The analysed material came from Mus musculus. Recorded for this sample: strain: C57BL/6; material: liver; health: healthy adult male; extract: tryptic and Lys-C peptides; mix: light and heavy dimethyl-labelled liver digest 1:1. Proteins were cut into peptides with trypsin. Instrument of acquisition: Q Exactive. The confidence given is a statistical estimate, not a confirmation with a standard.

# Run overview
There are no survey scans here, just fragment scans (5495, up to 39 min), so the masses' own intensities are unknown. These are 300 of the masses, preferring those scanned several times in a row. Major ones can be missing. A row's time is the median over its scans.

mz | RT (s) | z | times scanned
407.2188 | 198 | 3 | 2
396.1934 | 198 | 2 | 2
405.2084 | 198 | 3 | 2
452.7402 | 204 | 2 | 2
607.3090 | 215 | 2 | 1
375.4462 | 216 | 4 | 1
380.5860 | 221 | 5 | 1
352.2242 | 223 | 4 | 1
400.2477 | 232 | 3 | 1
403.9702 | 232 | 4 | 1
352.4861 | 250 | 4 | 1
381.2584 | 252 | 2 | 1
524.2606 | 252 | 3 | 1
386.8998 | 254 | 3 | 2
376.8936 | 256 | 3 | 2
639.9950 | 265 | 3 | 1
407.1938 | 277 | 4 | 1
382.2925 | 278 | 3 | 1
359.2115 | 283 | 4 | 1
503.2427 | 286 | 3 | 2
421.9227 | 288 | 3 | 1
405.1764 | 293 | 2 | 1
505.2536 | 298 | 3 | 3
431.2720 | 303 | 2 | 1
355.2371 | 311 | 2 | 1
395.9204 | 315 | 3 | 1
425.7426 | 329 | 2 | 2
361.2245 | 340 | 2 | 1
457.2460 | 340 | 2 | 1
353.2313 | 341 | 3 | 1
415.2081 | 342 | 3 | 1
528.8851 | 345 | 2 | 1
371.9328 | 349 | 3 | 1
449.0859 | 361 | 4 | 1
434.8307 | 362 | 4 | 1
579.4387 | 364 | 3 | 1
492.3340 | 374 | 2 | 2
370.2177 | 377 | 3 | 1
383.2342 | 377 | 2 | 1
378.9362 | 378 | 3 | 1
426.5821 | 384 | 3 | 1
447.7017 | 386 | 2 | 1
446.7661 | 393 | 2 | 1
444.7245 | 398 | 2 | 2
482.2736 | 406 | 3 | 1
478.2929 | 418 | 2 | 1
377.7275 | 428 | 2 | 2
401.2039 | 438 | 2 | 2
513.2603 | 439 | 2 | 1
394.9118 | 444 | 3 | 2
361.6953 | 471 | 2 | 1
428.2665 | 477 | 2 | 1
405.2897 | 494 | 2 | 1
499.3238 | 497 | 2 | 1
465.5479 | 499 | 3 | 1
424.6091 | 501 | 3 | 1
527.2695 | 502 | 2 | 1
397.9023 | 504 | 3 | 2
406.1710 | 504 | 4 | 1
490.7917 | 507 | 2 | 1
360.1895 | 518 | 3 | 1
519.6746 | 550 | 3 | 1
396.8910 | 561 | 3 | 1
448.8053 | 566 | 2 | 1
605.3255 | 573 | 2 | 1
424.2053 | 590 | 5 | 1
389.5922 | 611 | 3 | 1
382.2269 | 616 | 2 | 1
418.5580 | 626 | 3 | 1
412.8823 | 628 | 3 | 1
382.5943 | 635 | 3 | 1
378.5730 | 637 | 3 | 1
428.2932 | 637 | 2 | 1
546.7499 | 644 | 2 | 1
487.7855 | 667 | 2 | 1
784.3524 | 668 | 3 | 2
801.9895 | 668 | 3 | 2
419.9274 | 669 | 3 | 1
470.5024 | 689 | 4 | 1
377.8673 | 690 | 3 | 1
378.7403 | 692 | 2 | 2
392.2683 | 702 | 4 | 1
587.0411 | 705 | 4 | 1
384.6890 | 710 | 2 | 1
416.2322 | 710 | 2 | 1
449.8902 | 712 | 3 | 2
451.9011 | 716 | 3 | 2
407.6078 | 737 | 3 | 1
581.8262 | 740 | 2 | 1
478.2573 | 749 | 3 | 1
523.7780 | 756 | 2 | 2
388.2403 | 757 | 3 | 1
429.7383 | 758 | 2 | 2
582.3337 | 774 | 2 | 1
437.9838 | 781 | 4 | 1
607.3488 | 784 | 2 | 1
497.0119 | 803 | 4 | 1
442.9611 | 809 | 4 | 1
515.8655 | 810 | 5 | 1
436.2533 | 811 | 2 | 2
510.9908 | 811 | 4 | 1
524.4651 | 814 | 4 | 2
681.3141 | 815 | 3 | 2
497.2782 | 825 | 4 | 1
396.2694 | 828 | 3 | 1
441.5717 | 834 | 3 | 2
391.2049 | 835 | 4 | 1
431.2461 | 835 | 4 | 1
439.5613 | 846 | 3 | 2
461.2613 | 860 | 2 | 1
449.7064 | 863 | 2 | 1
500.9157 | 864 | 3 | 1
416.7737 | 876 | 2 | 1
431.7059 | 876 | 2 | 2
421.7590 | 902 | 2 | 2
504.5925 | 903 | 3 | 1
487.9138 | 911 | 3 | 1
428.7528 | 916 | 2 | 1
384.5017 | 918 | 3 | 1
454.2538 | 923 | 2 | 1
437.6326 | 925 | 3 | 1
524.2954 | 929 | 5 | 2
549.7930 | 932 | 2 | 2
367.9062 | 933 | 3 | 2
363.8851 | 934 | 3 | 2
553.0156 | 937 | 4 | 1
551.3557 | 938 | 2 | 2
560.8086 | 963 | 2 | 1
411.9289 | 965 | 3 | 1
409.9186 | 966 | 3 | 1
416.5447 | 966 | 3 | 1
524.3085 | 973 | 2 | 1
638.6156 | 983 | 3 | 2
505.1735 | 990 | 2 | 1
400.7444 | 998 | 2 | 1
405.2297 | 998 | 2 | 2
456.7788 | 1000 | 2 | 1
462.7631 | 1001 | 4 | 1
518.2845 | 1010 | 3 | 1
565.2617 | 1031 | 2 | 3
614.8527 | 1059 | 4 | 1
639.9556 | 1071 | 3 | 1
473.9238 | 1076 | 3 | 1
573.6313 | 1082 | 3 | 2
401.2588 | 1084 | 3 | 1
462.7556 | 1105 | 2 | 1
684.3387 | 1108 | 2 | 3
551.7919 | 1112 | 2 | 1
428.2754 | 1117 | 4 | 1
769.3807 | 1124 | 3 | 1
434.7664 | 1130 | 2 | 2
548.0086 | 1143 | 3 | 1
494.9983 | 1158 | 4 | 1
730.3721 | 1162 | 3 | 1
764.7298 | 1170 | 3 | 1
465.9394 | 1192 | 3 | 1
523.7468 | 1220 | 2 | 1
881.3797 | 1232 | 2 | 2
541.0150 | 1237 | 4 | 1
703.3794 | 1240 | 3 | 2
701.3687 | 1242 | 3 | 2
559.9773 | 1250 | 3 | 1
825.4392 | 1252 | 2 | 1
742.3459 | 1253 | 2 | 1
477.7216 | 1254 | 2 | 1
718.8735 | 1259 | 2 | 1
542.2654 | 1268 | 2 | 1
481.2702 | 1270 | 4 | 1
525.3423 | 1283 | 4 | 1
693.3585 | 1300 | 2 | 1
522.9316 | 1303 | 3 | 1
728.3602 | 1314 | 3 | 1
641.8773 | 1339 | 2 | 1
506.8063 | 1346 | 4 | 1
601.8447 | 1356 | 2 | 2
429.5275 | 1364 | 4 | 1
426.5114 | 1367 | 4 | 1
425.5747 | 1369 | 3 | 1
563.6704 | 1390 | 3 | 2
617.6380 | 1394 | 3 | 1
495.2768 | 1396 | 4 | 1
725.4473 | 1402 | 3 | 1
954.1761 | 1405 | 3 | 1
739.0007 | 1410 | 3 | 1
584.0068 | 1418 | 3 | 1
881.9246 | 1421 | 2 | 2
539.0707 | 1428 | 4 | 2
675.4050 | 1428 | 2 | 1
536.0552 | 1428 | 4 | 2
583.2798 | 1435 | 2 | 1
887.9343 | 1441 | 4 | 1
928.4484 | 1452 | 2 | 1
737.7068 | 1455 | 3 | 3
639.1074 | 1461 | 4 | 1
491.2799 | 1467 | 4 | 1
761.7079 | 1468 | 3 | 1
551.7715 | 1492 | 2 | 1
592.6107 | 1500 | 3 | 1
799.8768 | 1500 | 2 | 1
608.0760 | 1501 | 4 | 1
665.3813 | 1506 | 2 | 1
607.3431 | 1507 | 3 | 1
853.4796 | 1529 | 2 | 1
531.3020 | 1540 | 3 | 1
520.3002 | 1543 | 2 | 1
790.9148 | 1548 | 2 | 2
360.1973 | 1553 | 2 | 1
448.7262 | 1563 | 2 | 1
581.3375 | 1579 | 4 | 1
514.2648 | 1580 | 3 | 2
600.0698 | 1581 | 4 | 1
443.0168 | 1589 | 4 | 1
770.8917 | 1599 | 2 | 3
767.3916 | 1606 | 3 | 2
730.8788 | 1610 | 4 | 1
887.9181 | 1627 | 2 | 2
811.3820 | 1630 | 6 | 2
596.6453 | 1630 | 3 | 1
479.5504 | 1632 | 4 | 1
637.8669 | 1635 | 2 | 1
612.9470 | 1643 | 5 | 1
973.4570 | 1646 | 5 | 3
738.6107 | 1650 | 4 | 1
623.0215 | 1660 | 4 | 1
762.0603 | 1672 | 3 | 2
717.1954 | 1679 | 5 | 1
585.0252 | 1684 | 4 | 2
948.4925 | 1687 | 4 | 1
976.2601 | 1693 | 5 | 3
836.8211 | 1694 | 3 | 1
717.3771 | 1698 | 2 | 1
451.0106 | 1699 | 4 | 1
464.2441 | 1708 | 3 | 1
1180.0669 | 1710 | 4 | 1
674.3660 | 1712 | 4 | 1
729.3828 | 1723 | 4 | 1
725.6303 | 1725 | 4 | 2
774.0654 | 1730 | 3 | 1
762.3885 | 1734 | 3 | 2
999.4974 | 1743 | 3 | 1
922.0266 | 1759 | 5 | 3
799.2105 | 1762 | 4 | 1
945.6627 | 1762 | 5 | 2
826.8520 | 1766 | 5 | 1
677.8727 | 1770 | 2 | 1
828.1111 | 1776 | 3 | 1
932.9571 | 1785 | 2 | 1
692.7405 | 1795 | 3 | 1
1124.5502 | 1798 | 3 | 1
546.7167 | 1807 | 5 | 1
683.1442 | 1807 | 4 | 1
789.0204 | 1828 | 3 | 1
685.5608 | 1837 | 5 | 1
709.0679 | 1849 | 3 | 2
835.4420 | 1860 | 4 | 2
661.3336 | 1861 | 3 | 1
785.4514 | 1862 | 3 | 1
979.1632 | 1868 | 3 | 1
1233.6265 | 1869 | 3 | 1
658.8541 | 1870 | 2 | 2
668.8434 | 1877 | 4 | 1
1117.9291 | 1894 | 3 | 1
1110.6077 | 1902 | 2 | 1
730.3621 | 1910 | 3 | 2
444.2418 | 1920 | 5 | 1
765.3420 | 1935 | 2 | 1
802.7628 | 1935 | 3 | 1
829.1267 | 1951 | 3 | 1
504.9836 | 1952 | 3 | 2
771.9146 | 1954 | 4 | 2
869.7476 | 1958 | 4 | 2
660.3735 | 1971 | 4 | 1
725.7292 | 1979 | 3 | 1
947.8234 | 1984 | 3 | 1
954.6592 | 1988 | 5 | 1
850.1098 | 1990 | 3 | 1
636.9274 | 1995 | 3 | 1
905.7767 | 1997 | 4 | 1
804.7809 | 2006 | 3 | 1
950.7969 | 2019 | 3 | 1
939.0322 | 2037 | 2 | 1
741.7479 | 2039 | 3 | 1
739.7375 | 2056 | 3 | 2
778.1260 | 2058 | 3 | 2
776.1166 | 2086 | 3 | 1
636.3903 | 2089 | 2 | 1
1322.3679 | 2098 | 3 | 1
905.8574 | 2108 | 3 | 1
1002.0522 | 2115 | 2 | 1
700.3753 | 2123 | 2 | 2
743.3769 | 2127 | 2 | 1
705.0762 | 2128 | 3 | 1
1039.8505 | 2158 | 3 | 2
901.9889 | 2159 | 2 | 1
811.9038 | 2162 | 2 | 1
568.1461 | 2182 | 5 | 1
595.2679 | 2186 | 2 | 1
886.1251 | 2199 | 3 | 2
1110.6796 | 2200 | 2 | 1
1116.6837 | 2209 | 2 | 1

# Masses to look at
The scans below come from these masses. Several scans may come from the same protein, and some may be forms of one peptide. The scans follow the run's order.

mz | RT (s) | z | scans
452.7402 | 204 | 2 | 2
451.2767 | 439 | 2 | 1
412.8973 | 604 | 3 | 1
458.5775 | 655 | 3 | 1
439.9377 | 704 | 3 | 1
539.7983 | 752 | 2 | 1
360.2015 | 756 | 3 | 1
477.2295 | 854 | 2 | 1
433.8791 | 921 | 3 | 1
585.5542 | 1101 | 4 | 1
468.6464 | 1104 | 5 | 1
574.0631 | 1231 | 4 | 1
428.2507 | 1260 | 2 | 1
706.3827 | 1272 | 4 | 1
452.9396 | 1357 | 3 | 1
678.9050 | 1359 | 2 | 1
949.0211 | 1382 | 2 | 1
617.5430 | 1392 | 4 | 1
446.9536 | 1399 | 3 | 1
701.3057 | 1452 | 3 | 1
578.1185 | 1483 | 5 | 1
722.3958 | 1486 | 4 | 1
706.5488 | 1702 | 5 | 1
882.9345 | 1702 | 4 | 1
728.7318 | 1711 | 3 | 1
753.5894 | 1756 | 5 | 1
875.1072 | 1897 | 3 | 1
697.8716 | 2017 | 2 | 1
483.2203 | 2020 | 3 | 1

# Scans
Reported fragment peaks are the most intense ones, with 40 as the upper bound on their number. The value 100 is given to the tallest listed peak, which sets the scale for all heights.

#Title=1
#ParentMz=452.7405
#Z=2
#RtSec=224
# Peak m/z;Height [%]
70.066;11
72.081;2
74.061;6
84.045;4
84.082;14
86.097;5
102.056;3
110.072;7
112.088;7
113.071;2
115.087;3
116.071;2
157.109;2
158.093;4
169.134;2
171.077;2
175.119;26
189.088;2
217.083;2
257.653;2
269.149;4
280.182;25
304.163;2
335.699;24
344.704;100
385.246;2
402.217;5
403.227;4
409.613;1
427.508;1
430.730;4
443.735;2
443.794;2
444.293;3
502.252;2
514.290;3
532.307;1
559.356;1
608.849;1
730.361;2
Peak annotations:
immonium V 72.081
a1+ 74.061
immonium E-H2O 84.045
immonium E 102.056
immonium R-NH3 112.088
y1-H2O+ 157.109
y1-NH3+ 158.093
y1+ 175.119
a2+ 189.088
b2+ 217.083
y4++ 280.182
y2+ 304.163
y5-H2O++ 335.699
y5++ 344.704
int. EK(me2)V 385.246
y6++ 402.217
y3+ 403.227
precursor-H2O++ 443.735
b4+ 502.252
int. EK(me2)VE 514.290
y4+ 559.356
b6+ 730.361
Putative peptide: TDEK(me2)VER [0.90]
Protein: Microsomal glutathione S-transferase 1 (Mgst1, Q91VS7)

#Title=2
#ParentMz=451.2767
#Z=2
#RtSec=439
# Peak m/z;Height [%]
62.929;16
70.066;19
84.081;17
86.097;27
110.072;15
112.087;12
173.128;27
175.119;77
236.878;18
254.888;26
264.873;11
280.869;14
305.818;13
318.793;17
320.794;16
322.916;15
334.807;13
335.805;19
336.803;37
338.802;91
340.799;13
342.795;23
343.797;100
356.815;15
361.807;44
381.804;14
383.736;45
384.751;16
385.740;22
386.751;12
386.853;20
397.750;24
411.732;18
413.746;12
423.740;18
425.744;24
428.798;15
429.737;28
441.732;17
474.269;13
Peak annotations: -
Putative peptide: not identified

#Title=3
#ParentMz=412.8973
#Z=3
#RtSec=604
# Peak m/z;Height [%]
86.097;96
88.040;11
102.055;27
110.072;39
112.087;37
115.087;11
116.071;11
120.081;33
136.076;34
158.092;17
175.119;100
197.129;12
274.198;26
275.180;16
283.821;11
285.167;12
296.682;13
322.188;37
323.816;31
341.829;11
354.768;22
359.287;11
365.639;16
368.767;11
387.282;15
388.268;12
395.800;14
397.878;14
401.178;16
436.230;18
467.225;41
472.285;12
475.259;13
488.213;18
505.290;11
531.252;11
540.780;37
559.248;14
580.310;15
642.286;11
Peak annotations:
immonium E 102.055
immonium R-NH3 112.087
immonium F 120.081
b2-NH3++ 136.076
y1-NH3+ 158.092
y1+ 175.119
y4++ 296.682
y3+ 436.230
y7++ 475.259
y8++ 540.780
Putative peptide: K(me2)MEVEK(me2)FNR [0.90]
Protein: Xanthine dehydrogenase/oxidase (Xdh, Q00519)

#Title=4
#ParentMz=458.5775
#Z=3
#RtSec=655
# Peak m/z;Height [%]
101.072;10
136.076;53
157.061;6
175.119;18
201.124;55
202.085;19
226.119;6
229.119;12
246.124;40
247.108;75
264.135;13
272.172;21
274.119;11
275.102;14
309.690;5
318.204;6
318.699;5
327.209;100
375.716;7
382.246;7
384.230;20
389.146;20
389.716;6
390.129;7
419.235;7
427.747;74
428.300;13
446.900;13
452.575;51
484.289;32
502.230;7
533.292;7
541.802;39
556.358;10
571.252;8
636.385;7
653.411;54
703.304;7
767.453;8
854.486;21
Peak annotations:
a1+ 101.072
immonium Y 136.076
y1+ 175.119
int. IS 201.124
int. PQ 226.119
int. DI 229.119
a2+ 264.135
y2+ 272.172
b2-H2O+ 274.119
b2-NH3+ 275.102
y5-NH3++ 318.699
y5++ 327.209
y6-NH3++ 375.716
int. PQK(me2) 382.246
y6++ 384.230
b3-H2O+ 389.146
b3-NH3+ 390.129
y7-NH3++ 419.235
y7++ 427.747
y3+ 428.300
precursor-H2O+++ 452.575
y8++ 484.289
b4-H2O+ 502.230
y9-NH3++ 533.292
y9++ 541.802
y4+ 556.358
y5-NH3+ 636.385
y5+ 653.411
b6-H2O+ 703.304
y6+ 767.453
y7+ 854.486
Putative peptide: QYDISNPQK(me2)PR [0.90]
Protein: Selenium-binding protein 2 (Selenbp2, Q63836) (or a close relative)

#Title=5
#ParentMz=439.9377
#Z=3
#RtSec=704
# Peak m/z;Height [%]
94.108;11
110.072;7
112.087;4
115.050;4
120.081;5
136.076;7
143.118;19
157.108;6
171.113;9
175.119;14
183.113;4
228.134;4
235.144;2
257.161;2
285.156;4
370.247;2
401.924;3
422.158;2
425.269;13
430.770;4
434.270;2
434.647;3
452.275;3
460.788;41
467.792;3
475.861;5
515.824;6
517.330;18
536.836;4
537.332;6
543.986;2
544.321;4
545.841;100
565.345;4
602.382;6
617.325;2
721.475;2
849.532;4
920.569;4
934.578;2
Peak annotations:
immonium R-NH3 112.087
b2+ 115.050
immonium Y 136.076
int. GL-CO 143.118
y1-H2O+ 157.108
int. GL 171.113
y1+ 175.119
b3+ 228.134
a4+ 257.161
b4+ 285.156
y11+++ 401.924
y7++ 425.269
y8-NH3++ 452.275
y8++ 460.788
y9++ 517.330
y10-NH3++ 537.332
y10++ 545.841
y4+ 565.345
y11++ 602.382
y5+ 721.475
y7+ 849.532
y8+ 920.569
Putative peptide: GGLGLAGAK(me2)AK(me2)YR [0.90]
Protein: Cytochrome b-c1 complex subunit 2, mitochondrial (Uqcrc2, Q9DB77)

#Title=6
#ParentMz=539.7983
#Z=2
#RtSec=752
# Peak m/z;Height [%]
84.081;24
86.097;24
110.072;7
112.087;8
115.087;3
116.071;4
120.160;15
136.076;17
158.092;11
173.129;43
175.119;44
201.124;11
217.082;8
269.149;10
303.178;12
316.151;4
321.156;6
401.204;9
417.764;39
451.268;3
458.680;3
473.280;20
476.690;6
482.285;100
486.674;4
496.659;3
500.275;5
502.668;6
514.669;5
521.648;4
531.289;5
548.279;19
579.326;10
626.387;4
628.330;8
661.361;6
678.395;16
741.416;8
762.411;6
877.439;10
Peak annotations:
immonium L/I 86.097
immonium R-NH3 112.087
immonium Y 136.076
y1-NH3+ 158.092
y1+ 175.119
a2+ 217.082
y2-NH3+ 321.156
b3+ 401.204
y6++ 417.764
y3+ 451.268
y7-H2O++ 473.280
y7++ 482.285
b4+ 500.275
precursor-NH3++ 531.289
y4+ 579.326
b5+ 628.330
y5+ 678.395
b6+ 741.416
Putative peptide: DEK(me2)VQLYR [0.90]
Protein: Cytochrome c oxidase subunit 4 isoform 1, mitochondrial (Cox4i1, P19783)

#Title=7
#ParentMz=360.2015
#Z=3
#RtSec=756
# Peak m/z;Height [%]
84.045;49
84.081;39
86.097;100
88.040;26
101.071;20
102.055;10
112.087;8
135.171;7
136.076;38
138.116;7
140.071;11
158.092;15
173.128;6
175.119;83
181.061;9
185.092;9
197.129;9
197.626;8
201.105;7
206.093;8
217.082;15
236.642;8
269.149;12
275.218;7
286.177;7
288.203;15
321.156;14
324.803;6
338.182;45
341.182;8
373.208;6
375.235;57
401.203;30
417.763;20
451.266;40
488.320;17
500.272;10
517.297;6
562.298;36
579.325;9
Same neutral mass as scan 6, at another charge and at about the same time. The peaks in common include scan 6's b3+, b4+, y1+, y3+, y4+ and y6++.
Peak annotations:
immonium E-H2O 84.045
immonium L/I 86.097
a1+ 88.040
immonium Q 101.071
immonium E 102.055
immonium R-NH3 112.087
immonium Y 136.076
y1-NH3+ 158.092
y1+ 175.119
b3++ 201.105
a2+ 217.082
int. EK(me2) 286.177
y2-NH3+ 321.156
y2+ 338.182
a3+ 373.208
b3+ 401.203
y6++ 417.763
y3+ 451.266
b4+ 500.272
y4-NH3+ 562.298
y4+ 579.325
Putative peptide: DEK(me2)VQLYR [0.90]
Protein: Cytochrome c oxidase subunit 4 isoform 1, mitochondrial (Cox4i1, P19783)

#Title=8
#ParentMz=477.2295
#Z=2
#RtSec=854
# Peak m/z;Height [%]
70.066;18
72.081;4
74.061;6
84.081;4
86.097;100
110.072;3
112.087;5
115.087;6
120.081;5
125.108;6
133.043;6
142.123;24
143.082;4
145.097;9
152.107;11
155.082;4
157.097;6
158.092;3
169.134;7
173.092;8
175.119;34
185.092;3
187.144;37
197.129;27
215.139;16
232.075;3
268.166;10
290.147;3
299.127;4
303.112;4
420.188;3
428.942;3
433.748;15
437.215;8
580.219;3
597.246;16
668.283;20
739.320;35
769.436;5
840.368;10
Peak annotations:
immonium T 74.061
immonium L/I 86.097
immonium R-NH3 112.087
int. AA-CO 115.087
immonium F 120.081
immonium C(cam) 133.043
int. AA 143.082
int. TA-CO 145.097
int. TA-H2O 155.082
y1-NH3+ 158.092
int. TA 173.092
y1+ 175.119
a2+ 187.144
b2-H2O+ 197.129
b2+ 215.139
int. AC(cam) 232.075
b3-H2O+ 268.166
y2+ 290.147
y4++ 299.127
int. AAC(cam) 303.112
y3-NH3+ 420.188
y3+ 437.215
y4-NH3+ 580.219
y4+ 597.246
y5+ 668.283
y6+ 739.320
y7+ 840.368
Putative peptide: LTAAC(cam)FDR [0.99]
Protein: Beta-galactosidase (lacZ, P00722, Escherichia coli)

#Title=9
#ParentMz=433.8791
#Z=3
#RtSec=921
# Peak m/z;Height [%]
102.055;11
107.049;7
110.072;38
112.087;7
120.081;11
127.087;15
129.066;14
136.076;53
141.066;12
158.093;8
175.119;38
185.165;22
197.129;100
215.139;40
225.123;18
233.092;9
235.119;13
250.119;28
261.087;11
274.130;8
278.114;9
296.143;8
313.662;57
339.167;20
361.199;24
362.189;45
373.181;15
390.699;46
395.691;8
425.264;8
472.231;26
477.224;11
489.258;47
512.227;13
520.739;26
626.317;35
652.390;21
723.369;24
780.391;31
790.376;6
Peak annotations:
a1+ 102.055
immonium H 110.072
immonium R-NH3 112.087
immonium Y 136.076
y1-NH3+ 158.093
y1+ 175.119
a2+ 215.139
b2-H2O+ 225.123
int. PH 235.119
int. NY-CO 250.119
int. NY 278.114
y4++ 313.662
b3-H2O+ 339.167
y2+ 361.199
y5++ 362.189
y6++ 390.699
y7++ 472.231
y3+ 489.258
y8-NH3++ 520.739
y4+ 626.317
y5+ 723.369
y6+ 780.391
Putative peptide: ELNYGPHQWR [0.99]
Protein: Beta-galactosidase (lacZ, P00722, Escherichia coli)

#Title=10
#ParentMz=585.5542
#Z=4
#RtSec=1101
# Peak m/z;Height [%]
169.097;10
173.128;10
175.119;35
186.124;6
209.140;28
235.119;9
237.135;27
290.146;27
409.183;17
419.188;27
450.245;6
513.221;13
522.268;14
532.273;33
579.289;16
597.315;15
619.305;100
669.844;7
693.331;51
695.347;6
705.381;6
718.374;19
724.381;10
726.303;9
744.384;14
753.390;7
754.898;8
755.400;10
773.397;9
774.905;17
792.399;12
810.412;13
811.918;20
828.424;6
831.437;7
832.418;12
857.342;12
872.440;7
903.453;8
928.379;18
Peak annotations:
y1+ 175.119
y3+ 450.245
y4+ 597.315
y5+ 744.384
y6+ 872.440
Putative peptide: TPHPALTEAK(me2)HQQQFFQFR [0.30]
Protein: Beta-galactosidase (lacZ, P00722, Escherichia coli), if the peptide is right

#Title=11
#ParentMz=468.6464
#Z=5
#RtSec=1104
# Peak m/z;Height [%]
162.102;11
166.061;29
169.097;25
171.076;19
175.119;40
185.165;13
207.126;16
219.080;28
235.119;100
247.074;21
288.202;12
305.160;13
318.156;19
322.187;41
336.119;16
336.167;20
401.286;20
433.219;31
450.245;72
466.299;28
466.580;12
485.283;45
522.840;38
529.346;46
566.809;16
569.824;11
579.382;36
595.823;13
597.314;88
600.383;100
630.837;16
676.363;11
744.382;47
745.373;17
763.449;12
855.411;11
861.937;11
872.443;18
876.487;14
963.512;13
Peak annotations:
y1+ 175.119
y2-NH3+ 305.160
b3-H2O+ 318.156
y2+ 322.187
b3+ 336.167
b4+ 433.219
y3+ 450.245
y4+ 597.314
y5+ 744.382
y6-NH3+ 855.411
y13++ 861.937
y6+ 872.443
Putative peptide: TPHPALTEAK(me2)HQQQFFQFR [0.80]
Protein: Beta-galactosidase (lacZ, P00722, Escherichia coli), if the peptide is right

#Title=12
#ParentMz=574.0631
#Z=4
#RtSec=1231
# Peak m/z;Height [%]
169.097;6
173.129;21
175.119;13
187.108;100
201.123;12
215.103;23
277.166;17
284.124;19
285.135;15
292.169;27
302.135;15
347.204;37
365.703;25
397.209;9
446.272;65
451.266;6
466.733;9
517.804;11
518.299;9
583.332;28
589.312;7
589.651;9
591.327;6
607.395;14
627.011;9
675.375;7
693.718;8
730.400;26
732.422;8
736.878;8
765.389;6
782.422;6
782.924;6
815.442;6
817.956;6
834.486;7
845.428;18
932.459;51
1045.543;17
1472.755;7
Peak annotations:
int. SL-CO 173.129
y1+ 175.119
a2+ 187.108
int. SL 201.123
b2+ 215.103
b3-H2O+ 284.124
int. FH 285.135
y5++ 292.169
b3+ 302.135
y3+ 347.204
y6++ 365.703
b4-H2O+ 397.209
y4+ 446.272
b8-NH3++ 451.266
y8++ 466.733
y5+ 583.332
y15+++ 589.312
y15+++ iso1 589.651
y16+++ 627.011
y18+++ 693.718
y6+ 730.400
y13++ 736.878
b14++ 782.422
b14++ iso1 782.924
y7+ 845.428
y8+ 932.459
y9+ 1045.543
y13+ 1472.755
Putative peptide: DVSLLHK(me2)PTTQISDFHVATR [0.85]
Protein: Beta-galactosidase (lacZ, P00722, Escherichia coli)

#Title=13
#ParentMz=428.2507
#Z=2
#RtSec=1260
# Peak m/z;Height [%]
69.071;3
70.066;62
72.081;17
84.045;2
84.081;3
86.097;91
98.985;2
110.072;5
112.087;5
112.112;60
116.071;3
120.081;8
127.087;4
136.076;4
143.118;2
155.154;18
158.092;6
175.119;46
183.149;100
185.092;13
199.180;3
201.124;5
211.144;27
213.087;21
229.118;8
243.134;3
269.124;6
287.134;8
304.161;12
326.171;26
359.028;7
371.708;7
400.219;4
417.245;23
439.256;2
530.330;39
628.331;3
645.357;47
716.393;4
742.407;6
Peak annotations:
immonium P 70.066
immonium V 72.081
immonium E-H2O 84.045
immonium L/I 86.097
immonium R-NH3 112.087
y1-NH3+ 158.092
y1+ 175.119
int. PI-CO 183.149
a2+ 201.124
int. PI 211.144
b2+ 229.118
int. IE 243.134
y2-NH3+ 287.134
y2+ 304.161
b3+ 326.171
y3-NH3+ 400.219
y3+ 417.245
b4+ 439.256
y4+ 530.330
Putative peptide: VEPIIER [0.75]; or LDLPIER [0.10]
Another sequence also explains some of the peaks.
Protein: DBH-like monooxygenase protein 1 (Moxd1, Q9CXI3), if the peptide is right

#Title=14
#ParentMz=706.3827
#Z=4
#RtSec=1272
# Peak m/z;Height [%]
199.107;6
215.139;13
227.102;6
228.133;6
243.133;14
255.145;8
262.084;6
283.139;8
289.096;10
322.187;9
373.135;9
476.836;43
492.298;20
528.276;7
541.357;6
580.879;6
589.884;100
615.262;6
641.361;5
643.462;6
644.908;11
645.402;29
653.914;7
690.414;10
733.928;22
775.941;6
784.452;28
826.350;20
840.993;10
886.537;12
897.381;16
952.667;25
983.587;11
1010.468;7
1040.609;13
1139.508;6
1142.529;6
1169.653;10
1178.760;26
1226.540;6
Peak annotations:
int. PE-CO 199.107
int. LT 215.139
int. PE 227.102
int. VQ 228.133
int. LE 243.133
int. TC(cam) 262.084
b4-H2O+ 283.139
int. C(cam)Q 289.096
int. EDQ 373.135
y8++ 476.836
b6+ 528.276
y9++ 541.357
y10-H2O++ 580.879
y10++ 589.884
b7+ 641.361
y5+ 643.462
y11-H2O++ 644.908
y11-NH3++ 645.402
y11++ 653.914
y12++ 733.928
y13-NH3++ 775.941
y13++ 784.452
y14++ 840.993
y8+ 952.667
b11+ 1142.529
y10+ 1178.760
Putative peptide: GGSVQVLEDQELTC(cam)QPEPLVVK(me2)GK(me2)R [0.40]
Protein: Selenium-binding protein 2 (Selenbp2, Q63836) (or a close relative), if the peptide is right

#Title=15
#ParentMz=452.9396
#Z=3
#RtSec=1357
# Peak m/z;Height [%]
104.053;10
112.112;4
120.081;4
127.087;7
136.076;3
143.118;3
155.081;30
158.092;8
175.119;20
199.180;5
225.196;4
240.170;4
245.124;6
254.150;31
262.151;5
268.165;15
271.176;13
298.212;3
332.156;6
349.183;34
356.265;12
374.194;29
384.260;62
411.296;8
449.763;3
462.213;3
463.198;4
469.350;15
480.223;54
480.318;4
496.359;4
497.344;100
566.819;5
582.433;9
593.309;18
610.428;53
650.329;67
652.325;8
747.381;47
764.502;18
Peak annotations:
immonium M 104.053
b2-H2O++ 127.087
int. PG 155.081
y1-NH3+ 158.092
y1+ 175.119
b4-H2O++ 240.170
y2-NH3+ 245.124
b2-NH3+ 254.150
y2+ 262.151
int. LPG 268.165
b2+ 271.176
y3-NH3+ 332.156
y3+ 349.183
a3+ 356.265
y7++ 374.194
b3+ 384.260
y4-H2O+ 462.213
y4-NH3+ 463.198
a4+ 469.350
y4+ 480.223
b4-NH3+ 480.318
b4+ 497.344
a5+ 582.433
y5+ 593.309
b5+ 610.428
y6+ 650.329
y7+ 747.381
b7+ 764.502
Putative peptide: NK(me2)LILPGLMSSR [0.90]
Protein: a variant or close relative of Selenium-binding protein 2 (Selenbp2, Q63836)

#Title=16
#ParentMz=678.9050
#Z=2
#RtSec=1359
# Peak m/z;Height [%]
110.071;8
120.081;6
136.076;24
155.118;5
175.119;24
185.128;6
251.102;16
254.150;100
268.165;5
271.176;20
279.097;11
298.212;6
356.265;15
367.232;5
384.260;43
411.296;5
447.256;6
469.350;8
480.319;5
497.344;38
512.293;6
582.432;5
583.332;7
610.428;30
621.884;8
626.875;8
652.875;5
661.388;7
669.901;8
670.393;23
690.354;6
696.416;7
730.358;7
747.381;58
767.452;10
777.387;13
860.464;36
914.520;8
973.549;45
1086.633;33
Same neutral mass as scan 15, in a different charge state and at about the same time. The peaks in common include that scan's b2+, b3+, b4+, b5+, y1+ and y7+.
Peak annotations:
y1+ 175.119
b2-NH3+ 254.150
int. LPG 268.165
b2+ 271.176
a3+ 356.265
b3-NH3+ 367.232
b3+ 384.260
a4+ 469.350
b4-NH3+ 480.319
b4+ 497.344
a5+ 582.432
b11-NH3++ 583.332
b5+ 610.428
y11++ 621.884
precursor-H2O++ 669.901
precursor-NH3++ 670.393
y7-NH3+ 730.358
y7+ 747.381
y8+ 860.464
y9+ 973.549
y10+ 1086.633
Putative peptide: NK(me2)LILPGLMSSR [0.90]
Protein: a variant or close relative of Selenium-binding protein 2 (Selenbp2, Q63836)

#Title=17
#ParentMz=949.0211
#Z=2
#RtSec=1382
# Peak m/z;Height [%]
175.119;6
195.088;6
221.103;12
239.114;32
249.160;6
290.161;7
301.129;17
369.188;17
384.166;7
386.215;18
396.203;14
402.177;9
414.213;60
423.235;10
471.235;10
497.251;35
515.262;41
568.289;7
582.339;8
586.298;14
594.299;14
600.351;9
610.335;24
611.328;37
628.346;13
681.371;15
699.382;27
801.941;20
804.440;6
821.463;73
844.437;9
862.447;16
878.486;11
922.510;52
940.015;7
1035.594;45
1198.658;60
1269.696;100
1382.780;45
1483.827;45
Peak annotations:
y1+ 175.119
int. HT-H2O 221.103
int. HT 239.114
a2+ 249.160
int. YH 301.129
y3-NH3+ 369.188
int. YHT-H2O 384.166
y3+ 386.215
b3-H2O+ 396.203
int. YHT 402.177
b3+ 414.213
int. HTIA 423.235
b4-H2O+ 497.251
b4+ 515.262
y5-NH3+ 594.299
a5+ 600.351
b5-H2O+ 610.335
y5+ 611.328
b5+ 628.346
b6-H2O+ 681.371
b6+ 699.382
y14-H2O++ 801.941
y7-NH3+ 804.440
y7+ 821.463
b7-H2O+ 844.437
b7+ 862.447
y8+ 922.510
precursor-H2O++ 940.015
y9+ 1035.594
y10+ 1198.658
y11+ 1269.696
y12+ 1382.780
y13+ 1483.827
Putative peptide: IYHTIAYLTPLPQPNR [0.99]
Protein: Microsomal glutathione S-transferase 1 (Mgst1, Q91VS7)

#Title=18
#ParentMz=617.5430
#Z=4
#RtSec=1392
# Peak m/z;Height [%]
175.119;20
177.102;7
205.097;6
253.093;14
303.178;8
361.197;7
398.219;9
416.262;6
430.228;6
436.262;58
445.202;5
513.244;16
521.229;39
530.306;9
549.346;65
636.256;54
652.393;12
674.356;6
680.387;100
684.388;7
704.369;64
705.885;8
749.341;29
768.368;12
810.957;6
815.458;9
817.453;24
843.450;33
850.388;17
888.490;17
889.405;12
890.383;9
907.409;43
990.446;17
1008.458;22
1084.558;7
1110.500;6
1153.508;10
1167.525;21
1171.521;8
Peak annotations:
y1+ 175.119
y2+ 303.178
b3+ 398.219
y3+ 416.262
b4+ 513.244
y4+ 530.306
y6+ 704.369
b7+ 768.368
y7+ 817.453
y8+ 888.490
y9+ 1110.500
y10+ 1167.525
Putative peptide: FLHDPSATQGFVGC(cys)ALSSNIQR [0.90]
Protein: Selenium-binding protein 2 (Selenbp2, Q63836) (or a close relative)

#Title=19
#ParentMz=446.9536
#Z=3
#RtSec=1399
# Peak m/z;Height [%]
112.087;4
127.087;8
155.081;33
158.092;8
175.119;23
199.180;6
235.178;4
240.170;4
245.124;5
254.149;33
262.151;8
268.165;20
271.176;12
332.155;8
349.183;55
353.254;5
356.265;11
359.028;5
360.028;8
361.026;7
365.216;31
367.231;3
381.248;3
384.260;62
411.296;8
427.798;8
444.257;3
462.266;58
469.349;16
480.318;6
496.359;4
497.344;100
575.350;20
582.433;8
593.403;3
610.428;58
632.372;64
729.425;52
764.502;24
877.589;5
Peak annotations:
immonium R-NH3 112.087
b2-H2O++ 127.087
int. PG 155.081
y1-NH3+ 158.092
y1+ 175.119
b4-H2O++ 240.170
y2-NH3+ 245.124
b2-NH3+ 254.149
y2+ 262.151
int. LPG 268.165
b2+ 271.176
y3-NH3+ 332.155
y3+ 349.183
a3+ 356.265
y7++ 365.216
b3-NH3+ 367.231
int. ILPG 381.248
b3+ 384.260
y4-H2O+ 444.257
y4+ 462.266
a4+ 469.349
b4-NH3+ 480.318
b4+ 497.344
y5+ 575.350
a5+ 582.433
b5-NH3+ 593.403
b5+ 610.428
y6+ 632.372
y7+ 729.425
b7+ 764.502
b8+ 877.589
Putative peptide: NK(me2)LILPGLISSR [0.90]
Protein: Selenium-binding protein 2 (Selenbp2, Q63836) (or a close relative)

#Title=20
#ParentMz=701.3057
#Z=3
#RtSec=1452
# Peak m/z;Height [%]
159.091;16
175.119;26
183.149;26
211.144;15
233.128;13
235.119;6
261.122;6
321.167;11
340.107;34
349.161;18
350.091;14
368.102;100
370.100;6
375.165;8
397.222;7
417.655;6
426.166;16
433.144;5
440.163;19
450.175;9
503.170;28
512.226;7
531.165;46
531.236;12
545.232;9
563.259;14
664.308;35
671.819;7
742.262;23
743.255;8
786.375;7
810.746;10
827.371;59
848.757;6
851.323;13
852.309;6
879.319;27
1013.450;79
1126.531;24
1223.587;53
Peak annotations:
immonium W 159.091
y1+ 175.119
int. PL-CO 183.149
int. PL 211.144
int. YP-CO 233.128
int. HP 235.119
int. YP 261.122
a3+ 340.107
int. PNH 349.161
b3-H2O+ 350.091
b3+ 368.102
int. YPN 375.165
int. PLW 397.222
b7++ 440.163
y3+ 450.175
a4+ 503.170
int. HYPN 512.226
b4+ 531.165
b9++ 545.232
y4+ 563.259
y5+ 664.308
y10-H2O++ 671.819
b6+ 742.262
y12++ 786.375
y6+ 827.371
a7+ 851.323
b7+ 879.319
y7+ 1013.450
y8+ 1126.531
y9+ 1223.587
Putative peptide: C(pyrocam)SHYPNHPLWYTLC(cam)DR [0.70]
Protein: Beta-galactosidase (lacZ, P00722, Escherichia coli), if the peptide is right

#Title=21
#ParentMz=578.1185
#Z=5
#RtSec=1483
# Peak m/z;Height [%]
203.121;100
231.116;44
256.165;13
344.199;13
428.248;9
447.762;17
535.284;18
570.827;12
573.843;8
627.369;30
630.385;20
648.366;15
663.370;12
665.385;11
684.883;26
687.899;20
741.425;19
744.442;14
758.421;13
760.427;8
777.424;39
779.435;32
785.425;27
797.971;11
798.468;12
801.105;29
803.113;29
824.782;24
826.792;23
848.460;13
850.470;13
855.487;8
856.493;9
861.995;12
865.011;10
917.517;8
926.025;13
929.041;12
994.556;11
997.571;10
Peak annotations:
a2+ 203.121
b2+ 231.116
int. LAA 256.165
b3+ 344.199
y5+ 535.284
y10++ 570.827
y11++ 627.369
y6+ 648.366
y17+++ 663.370
y12++ 684.883
y13++ 741.425
y20+++ 758.421
y21+++ 777.424
y7+ 785.425
y14++ 797.971
y14++ iso1 798.468
y22+++ 801.105
y23+++ 824.782
y24+++ 848.460
y15++ 861.995
y16-NH3++ 917.517
y16++ 926.025
y17++ 994.556
Putative peptide: MVLAAAGGVEHQQLLDLAQK(me2)HLSSVSR [0.85]
Protein: Cytochrome b-c1 complex subunit 1, mitochondrial (Uqcrc1, Q9CZ13)

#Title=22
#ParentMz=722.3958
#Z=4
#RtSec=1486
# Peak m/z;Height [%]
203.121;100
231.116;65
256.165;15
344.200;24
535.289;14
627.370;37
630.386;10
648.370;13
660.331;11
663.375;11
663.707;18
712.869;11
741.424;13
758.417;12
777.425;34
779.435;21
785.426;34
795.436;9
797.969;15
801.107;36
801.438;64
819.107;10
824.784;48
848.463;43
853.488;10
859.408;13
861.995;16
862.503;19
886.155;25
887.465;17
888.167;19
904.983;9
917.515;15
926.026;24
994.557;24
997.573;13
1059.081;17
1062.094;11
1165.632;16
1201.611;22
Same neutral mass as scan 21, at another charge and at about the same time. Recurring here: that scan's y16++, y17++, y17+++, y20+++, y21+++, y22+++, y23+++ and y24+++.
Peak annotations:
a2+ 203.121
b2+ 231.116
int. LAA 256.165
b3+ 344.200
y5+ 535.289
y11++ 627.370
y6+ 648.370
y17+++ 663.375
y17+++ iso1 663.707
y13++ 741.424
y20+++ 758.417
y21+++ 777.425
y7+ 785.426
y14++ 797.969
y22+++ 801.107
y22+++ iso1 801.438
y23+++ 824.784
y24+++ 848.463
y15-NH3++ 853.488
y15++ 861.995
y15++ iso1 862.503
y25+++ 886.155
y16-NH3++ 917.515
y16++ 926.026
y17++ 994.557
y18++ 1059.081
y21++ 1165.632
Putative peptide: MVLAAAGGVEHQQLLDLAQK(me2)HLSSVSR [0.85]
Protein: Cytochrome b-c1 complex subunit 1, mitochondrial (Uqcrc1, Q9CZ13)

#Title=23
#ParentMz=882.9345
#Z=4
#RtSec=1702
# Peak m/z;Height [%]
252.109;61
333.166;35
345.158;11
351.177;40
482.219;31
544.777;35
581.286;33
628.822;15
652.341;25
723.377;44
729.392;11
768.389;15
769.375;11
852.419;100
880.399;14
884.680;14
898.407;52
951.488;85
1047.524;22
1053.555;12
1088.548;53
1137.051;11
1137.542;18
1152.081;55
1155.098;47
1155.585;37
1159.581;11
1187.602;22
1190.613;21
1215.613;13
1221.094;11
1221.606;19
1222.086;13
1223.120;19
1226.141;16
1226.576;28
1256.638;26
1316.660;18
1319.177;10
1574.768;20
Peak annotations:
b2+ 252.109
b3-H2O+ 333.166
int. NVM 345.158
b3+ 351.177
b4+ 482.219
y10++ 544.777
b5+ 581.286
y12++ 628.822
y6+ 652.341
y7+ 723.377
int. PNVFK(me2)D 729.392
y21+++ 768.389
y8+ 852.419
b8-H2O+ 880.399
b8+ 898.407
y9+ 951.488
y10+ 1088.548
b20++ 1137.051
y21++ 1152.081
y11+ 1159.581
y22++ 1187.602
b22++ 1221.094
y23++ 1223.120
y12+ 1256.638
y15+ 1574.768
Putative peptide: HNVMVSTEWAAPNVFK(me2)DGFNPAHVEAGLYGSR [0.80]
Protein: Selenium-binding protein 2 (Selenbp2, Q63836) (or a close relative), if the peptide is right

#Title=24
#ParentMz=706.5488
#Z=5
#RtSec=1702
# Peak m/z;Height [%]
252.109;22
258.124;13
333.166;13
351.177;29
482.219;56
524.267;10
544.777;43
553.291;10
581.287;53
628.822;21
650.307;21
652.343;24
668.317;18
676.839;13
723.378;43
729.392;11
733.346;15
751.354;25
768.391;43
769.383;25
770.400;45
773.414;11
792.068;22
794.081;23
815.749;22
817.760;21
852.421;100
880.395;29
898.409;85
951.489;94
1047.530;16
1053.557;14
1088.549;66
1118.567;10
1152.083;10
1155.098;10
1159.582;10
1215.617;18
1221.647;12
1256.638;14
Peak annotations:
b2+ 252.109
int. WA 258.124
b3-H2O+ 333.166
b3+ 351.177
b4+ 482.219
y10++ 544.777
a5+ 553.291
b5+ 581.287
y12++ 628.822
b6-H2O+ 650.307
y6+ 652.343
b6+ 668.317
y13-H2O++ 676.839
y7+ 723.378
int. PNVFK(me2)D 729.392
b7-H2O+ 751.354
y21+++ 768.391
y22+++ 792.068
y23+++ 815.749
y8+ 852.421
b8-H2O+ 880.395
b8+ 898.409
y9+ 951.489
y10+ 1088.549
y21++ 1152.083
y11+ 1159.582
y12+ 1256.638
Putative peptide: HNVMVSTEWAAPNVFK(me2)DGFNPAHVEAGLYGSR [0.65]
Protein: Selenium-binding protein 2 (Selenbp2, Q63836) (or a close relative), if the peptide is right

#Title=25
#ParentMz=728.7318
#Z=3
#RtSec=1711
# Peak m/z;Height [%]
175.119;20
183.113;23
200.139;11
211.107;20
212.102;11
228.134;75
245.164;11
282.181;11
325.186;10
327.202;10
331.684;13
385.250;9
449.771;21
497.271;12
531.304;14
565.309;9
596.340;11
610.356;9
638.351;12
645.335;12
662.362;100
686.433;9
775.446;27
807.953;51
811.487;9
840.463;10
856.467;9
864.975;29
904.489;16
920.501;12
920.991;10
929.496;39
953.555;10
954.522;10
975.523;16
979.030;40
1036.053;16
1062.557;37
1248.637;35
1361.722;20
Peak annotations:
y1+ 175.119
a2+ 200.139
b2-NH3+ 211.107
int. NP 212.102
b2+ 228.134
int. IPN 325.186
b3+ 327.202
y5++ 331.684
int. ENPK(me2) 497.271
y4+ 565.309
y5-NH3+ 645.335
y5+ 662.362
y6+ 775.446
y13++ 807.953
y14-NH3++ 856.467
y14++ 864.975
y7+ 904.489
y15-NH3++ 920.991
y15++ 929.496
y8+ 975.523
y16++ 979.030
y17++ 1036.053
y9+ 1062.557
y10+ 1248.637
y11+ 1361.722
Putative peptide: LNVENPK(me2)LWSAEIPNLYR [0.90]
Protein: Beta-galactosidase (lacZ, P00722, Escherichia coli)

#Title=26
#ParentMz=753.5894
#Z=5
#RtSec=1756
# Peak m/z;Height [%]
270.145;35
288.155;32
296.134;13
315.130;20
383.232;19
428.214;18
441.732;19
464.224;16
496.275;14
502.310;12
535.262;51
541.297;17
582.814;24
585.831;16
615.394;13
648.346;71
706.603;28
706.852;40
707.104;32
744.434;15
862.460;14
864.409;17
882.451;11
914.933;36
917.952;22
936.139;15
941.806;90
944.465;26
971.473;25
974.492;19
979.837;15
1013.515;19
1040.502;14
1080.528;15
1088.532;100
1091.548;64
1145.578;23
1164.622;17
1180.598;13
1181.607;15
Peak annotations:
int. SVT-H2O 270.145
int. SVT 288.155
int. ASH 296.134
int. AEN 315.130
int. TLPA 383.232
b4+ 428.214
int. PAASH 464.224
y4+ 502.310
int. PAASHA 535.262
b5+ 541.297
y9++ 582.814
y5+ 615.394
y6+ 744.434
y14++ 864.409
y15++ 914.933
y25+++ 941.806
y16++ 971.473
y18++ 1088.532
y9+ 1164.622
y20++ 1180.598
Putative peptide: LAENLSVTLPAASHAIPHLTTSEMDFC(cam)IELGNK(me2)R [0.40]
Protein: Beta-galactosidase (lacZ, P00722, Escherichia coli), if the peptide is right

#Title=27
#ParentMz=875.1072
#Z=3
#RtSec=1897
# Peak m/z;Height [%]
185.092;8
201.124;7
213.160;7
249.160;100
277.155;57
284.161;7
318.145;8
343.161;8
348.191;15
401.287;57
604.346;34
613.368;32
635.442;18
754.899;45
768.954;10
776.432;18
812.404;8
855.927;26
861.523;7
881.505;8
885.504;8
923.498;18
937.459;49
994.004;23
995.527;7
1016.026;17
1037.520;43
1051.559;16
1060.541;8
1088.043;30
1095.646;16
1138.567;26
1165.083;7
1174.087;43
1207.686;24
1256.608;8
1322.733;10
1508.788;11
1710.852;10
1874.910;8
Peak annotations:
int. SL 201.124
a2+ 249.160
b2+ 277.155
b3+ 348.191
y3+ 401.287
y9++ 604.346
y5+ 613.368
y11++ 754.899
y6+ 776.432
y13++ 855.927
y7+ 923.498
y14++ 937.459
y15++ 994.004
y16++ 1037.520
y8+ 1051.559
y17++ 1088.043
y18++ 1138.567
y19-H2O++ 1165.083
y19++ 1174.087
y9+ 1207.686
y11+ 1508.788
y13+ 1710.852
Putative peptide: LYATTSLYSDWDK(me2)QFYPDLIR [0.90]
Protein: Selenium-binding protein 2 (Selenbp2, Q63836)

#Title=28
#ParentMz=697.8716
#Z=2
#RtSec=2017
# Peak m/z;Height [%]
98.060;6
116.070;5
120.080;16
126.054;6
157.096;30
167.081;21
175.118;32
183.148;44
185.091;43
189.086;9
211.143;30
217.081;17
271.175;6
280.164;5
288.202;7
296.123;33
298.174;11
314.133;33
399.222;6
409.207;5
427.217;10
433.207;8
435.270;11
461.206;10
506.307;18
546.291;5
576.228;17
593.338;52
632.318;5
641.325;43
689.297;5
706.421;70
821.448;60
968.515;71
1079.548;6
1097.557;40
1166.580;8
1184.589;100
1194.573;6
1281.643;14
Peak annotations:
immonium F 120.080
int. PS-CO 157.096
int. PS-H2O 167.081
y1+ 175.118
a2+ 183.148
int. PS 185.091
int. SE-CO 189.086
b2+ 211.143
int. SE 217.081
y2-NH3+ 271.175
b3-H2O+ 280.164
y2+ 288.202
int. PSE-H2O 296.123
b3+ 298.174
int. PSE 314.133
a4+ 399.222
b4-H2O+ 409.207
b4+ 427.217
y3+ 435.270
y4+ 506.307
int. PSEFD 576.228
y5+ 593.338
y11-H2O++ 632.318
y11++ 641.325
y6+ 706.421
y7+ 821.448
y8+ 968.515
y9-H2O+ 1079.548
y9+ 1097.557
y10-H2O+ 1166.580
y10+ 1184.589
y11+ 1281.643
Putative peptide: LPSEFDLSAFLR [0.99]
Protein: Beta-galactosidase (lacZ, P00722, Escherichia coli)

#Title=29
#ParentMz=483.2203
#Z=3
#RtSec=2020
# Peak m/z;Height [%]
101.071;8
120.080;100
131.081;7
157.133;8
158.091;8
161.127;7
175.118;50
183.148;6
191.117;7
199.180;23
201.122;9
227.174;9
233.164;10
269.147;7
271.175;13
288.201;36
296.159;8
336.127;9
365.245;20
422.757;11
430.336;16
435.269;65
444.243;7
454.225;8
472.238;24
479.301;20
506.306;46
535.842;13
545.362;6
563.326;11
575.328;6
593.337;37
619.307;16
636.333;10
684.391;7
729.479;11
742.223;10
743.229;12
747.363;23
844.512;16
Relative to scan 28, this peptide measures about 52.91 Da heavier. The peaks in common include scan 28's y1+, y2+, y3+, y4+ and y5+.
Peak annotations:
immonium F 120.080
y1-NH3+ 158.091
y1+ 175.118
a2+ 183.148
int. LS 201.122
y2-NH3+ 271.175
y2+ 288.201
y3+ 435.269
y4+ 506.306
y5-H2O+ 575.328
y5+ 593.337
b6+ 742.223
Putative peptide: LPSEFDLSAFLR and an iron(III) ion in place of three protons (+52.911 Da), position not fixed by the fragments [0.90]
Protein: Beta-galactosidase (lacZ, P00722, Escherichia coli)

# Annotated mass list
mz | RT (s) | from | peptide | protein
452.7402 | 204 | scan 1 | TDEK(me2)VER | Mgst1
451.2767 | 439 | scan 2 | unlabelled | -
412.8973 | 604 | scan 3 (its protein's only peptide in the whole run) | K(me2)MEVEK(me2)FNR | Xdh (rests on one peptide)
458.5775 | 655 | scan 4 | QYDISNPQK(me2)PR | Selenbp2 (or a close relative)
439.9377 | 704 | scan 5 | GGLGLAGAK(me2)AK(me2)YR | Uqcrc2
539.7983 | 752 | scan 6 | DEK(me2)VQLYR | Cox4i1
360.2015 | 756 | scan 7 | DEK(me2)VQLYR | Cox4i1
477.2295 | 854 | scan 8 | LTAAC(cam)FDR | lacZ
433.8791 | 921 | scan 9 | ELNYGPHQWR | lacZ
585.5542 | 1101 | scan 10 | TPHPALTEAK(me2)HQQQFFQFR (only a guess) | lacZ, if the peptide is right
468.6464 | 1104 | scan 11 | TPHPALTEAK(me2)HQQQFFQFR (uncertain) | lacZ, if the peptide is right
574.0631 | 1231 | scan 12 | DVSLLHK(me2)PTTQISDFHVATR | lacZ
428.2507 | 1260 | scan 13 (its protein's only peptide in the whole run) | VEPIIER (uncertain) | Moxd1, if the peptide is right (rests on one peptide)
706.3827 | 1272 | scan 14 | GGSVQVLEDQELTC(cam)QPEPLVVK(me2)GK(me2)R (only a guess) | Selenbp2 (or a close relative), if the peptide is right
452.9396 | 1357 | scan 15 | NK(me2)LILPGLMSSR | a variant or close relative of Selenbp2
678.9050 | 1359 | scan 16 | NK(me2)LILPGLMSSR | a variant or close relative of Selenbp2
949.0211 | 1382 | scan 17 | IYHTIAYLTPLPQPNR | Mgst1
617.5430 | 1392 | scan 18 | FLHDPSATQGFVGC(cys)ALSSNIQR | Selenbp2 (or a close relative)
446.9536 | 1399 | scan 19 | NK(me2)LILPGLISSR | Selenbp2 (or a close relative)
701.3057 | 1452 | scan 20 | C(pyrocam)SHYPNHPLWYTLC(cam)DR (uncertain) | lacZ, if the peptide is right
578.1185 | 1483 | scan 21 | MVLAAAGGVEHQQLLDLAQK(me2)HLSSVSR | Uqcrc1
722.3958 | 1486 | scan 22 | MVLAAAGGVEHQQLLDLAQK(me2)HLSSVSR | Uqcrc1
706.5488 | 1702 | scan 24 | HNVMVSTEWAAPNVFK(me2)DGFNPAHVEAGLYGSR (uncertain) | Selenbp2 (or a close relative), if the peptide is right
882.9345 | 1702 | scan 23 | HNVMVSTEWAAPNVFK(me2)DGFNPAHVEAGLYGSR (uncertain) | Selenbp2 (or a close relative), if the peptide is right
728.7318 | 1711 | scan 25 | LNVENPK(me2)LWSAEIPNLYR | lacZ
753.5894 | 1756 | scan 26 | LAENLSVTLPAASHAIPHLTTSEMDFC(cam)IELGNK(me2)R (only a guess) | lacZ, if the peptide is right
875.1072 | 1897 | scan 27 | LYATTSLYSDWDK(me2)QFYPDLIR | Selenbp2
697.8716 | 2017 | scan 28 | LPSEFDLSAFLR | lacZ
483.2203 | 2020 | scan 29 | LPSEFDLSAFLR with an iron(III) ion in place of three protons (+52.911 Da) (unlocalised) | lacZ

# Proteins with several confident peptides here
- Scans 1 and 17: 2 peptides of Microsomal glutathione S-transferase 1 (Mgst1, Q91VS7). These scans cover residues 65-71 and 115-130 of its 155 residues.
- Scans 4, 15, 16, 18, 19 and 27: 5 peptides of Selenium-binding protein 2 (Selenbp2, Q63836) or of its close relatives. Scans 14, 23 and 24 may belong here too.
- Scans 8, 9, 12, 25, 28 and 29: 5 peptides of Beta-galactosidase (lacZ, P00722, Escherichia coli). These scans cover residues 168-179, 212-231, 294-311, 911-918 and 944-953 of its 1024 residues. Scans 10, 11, 20 and 26 may belong here too.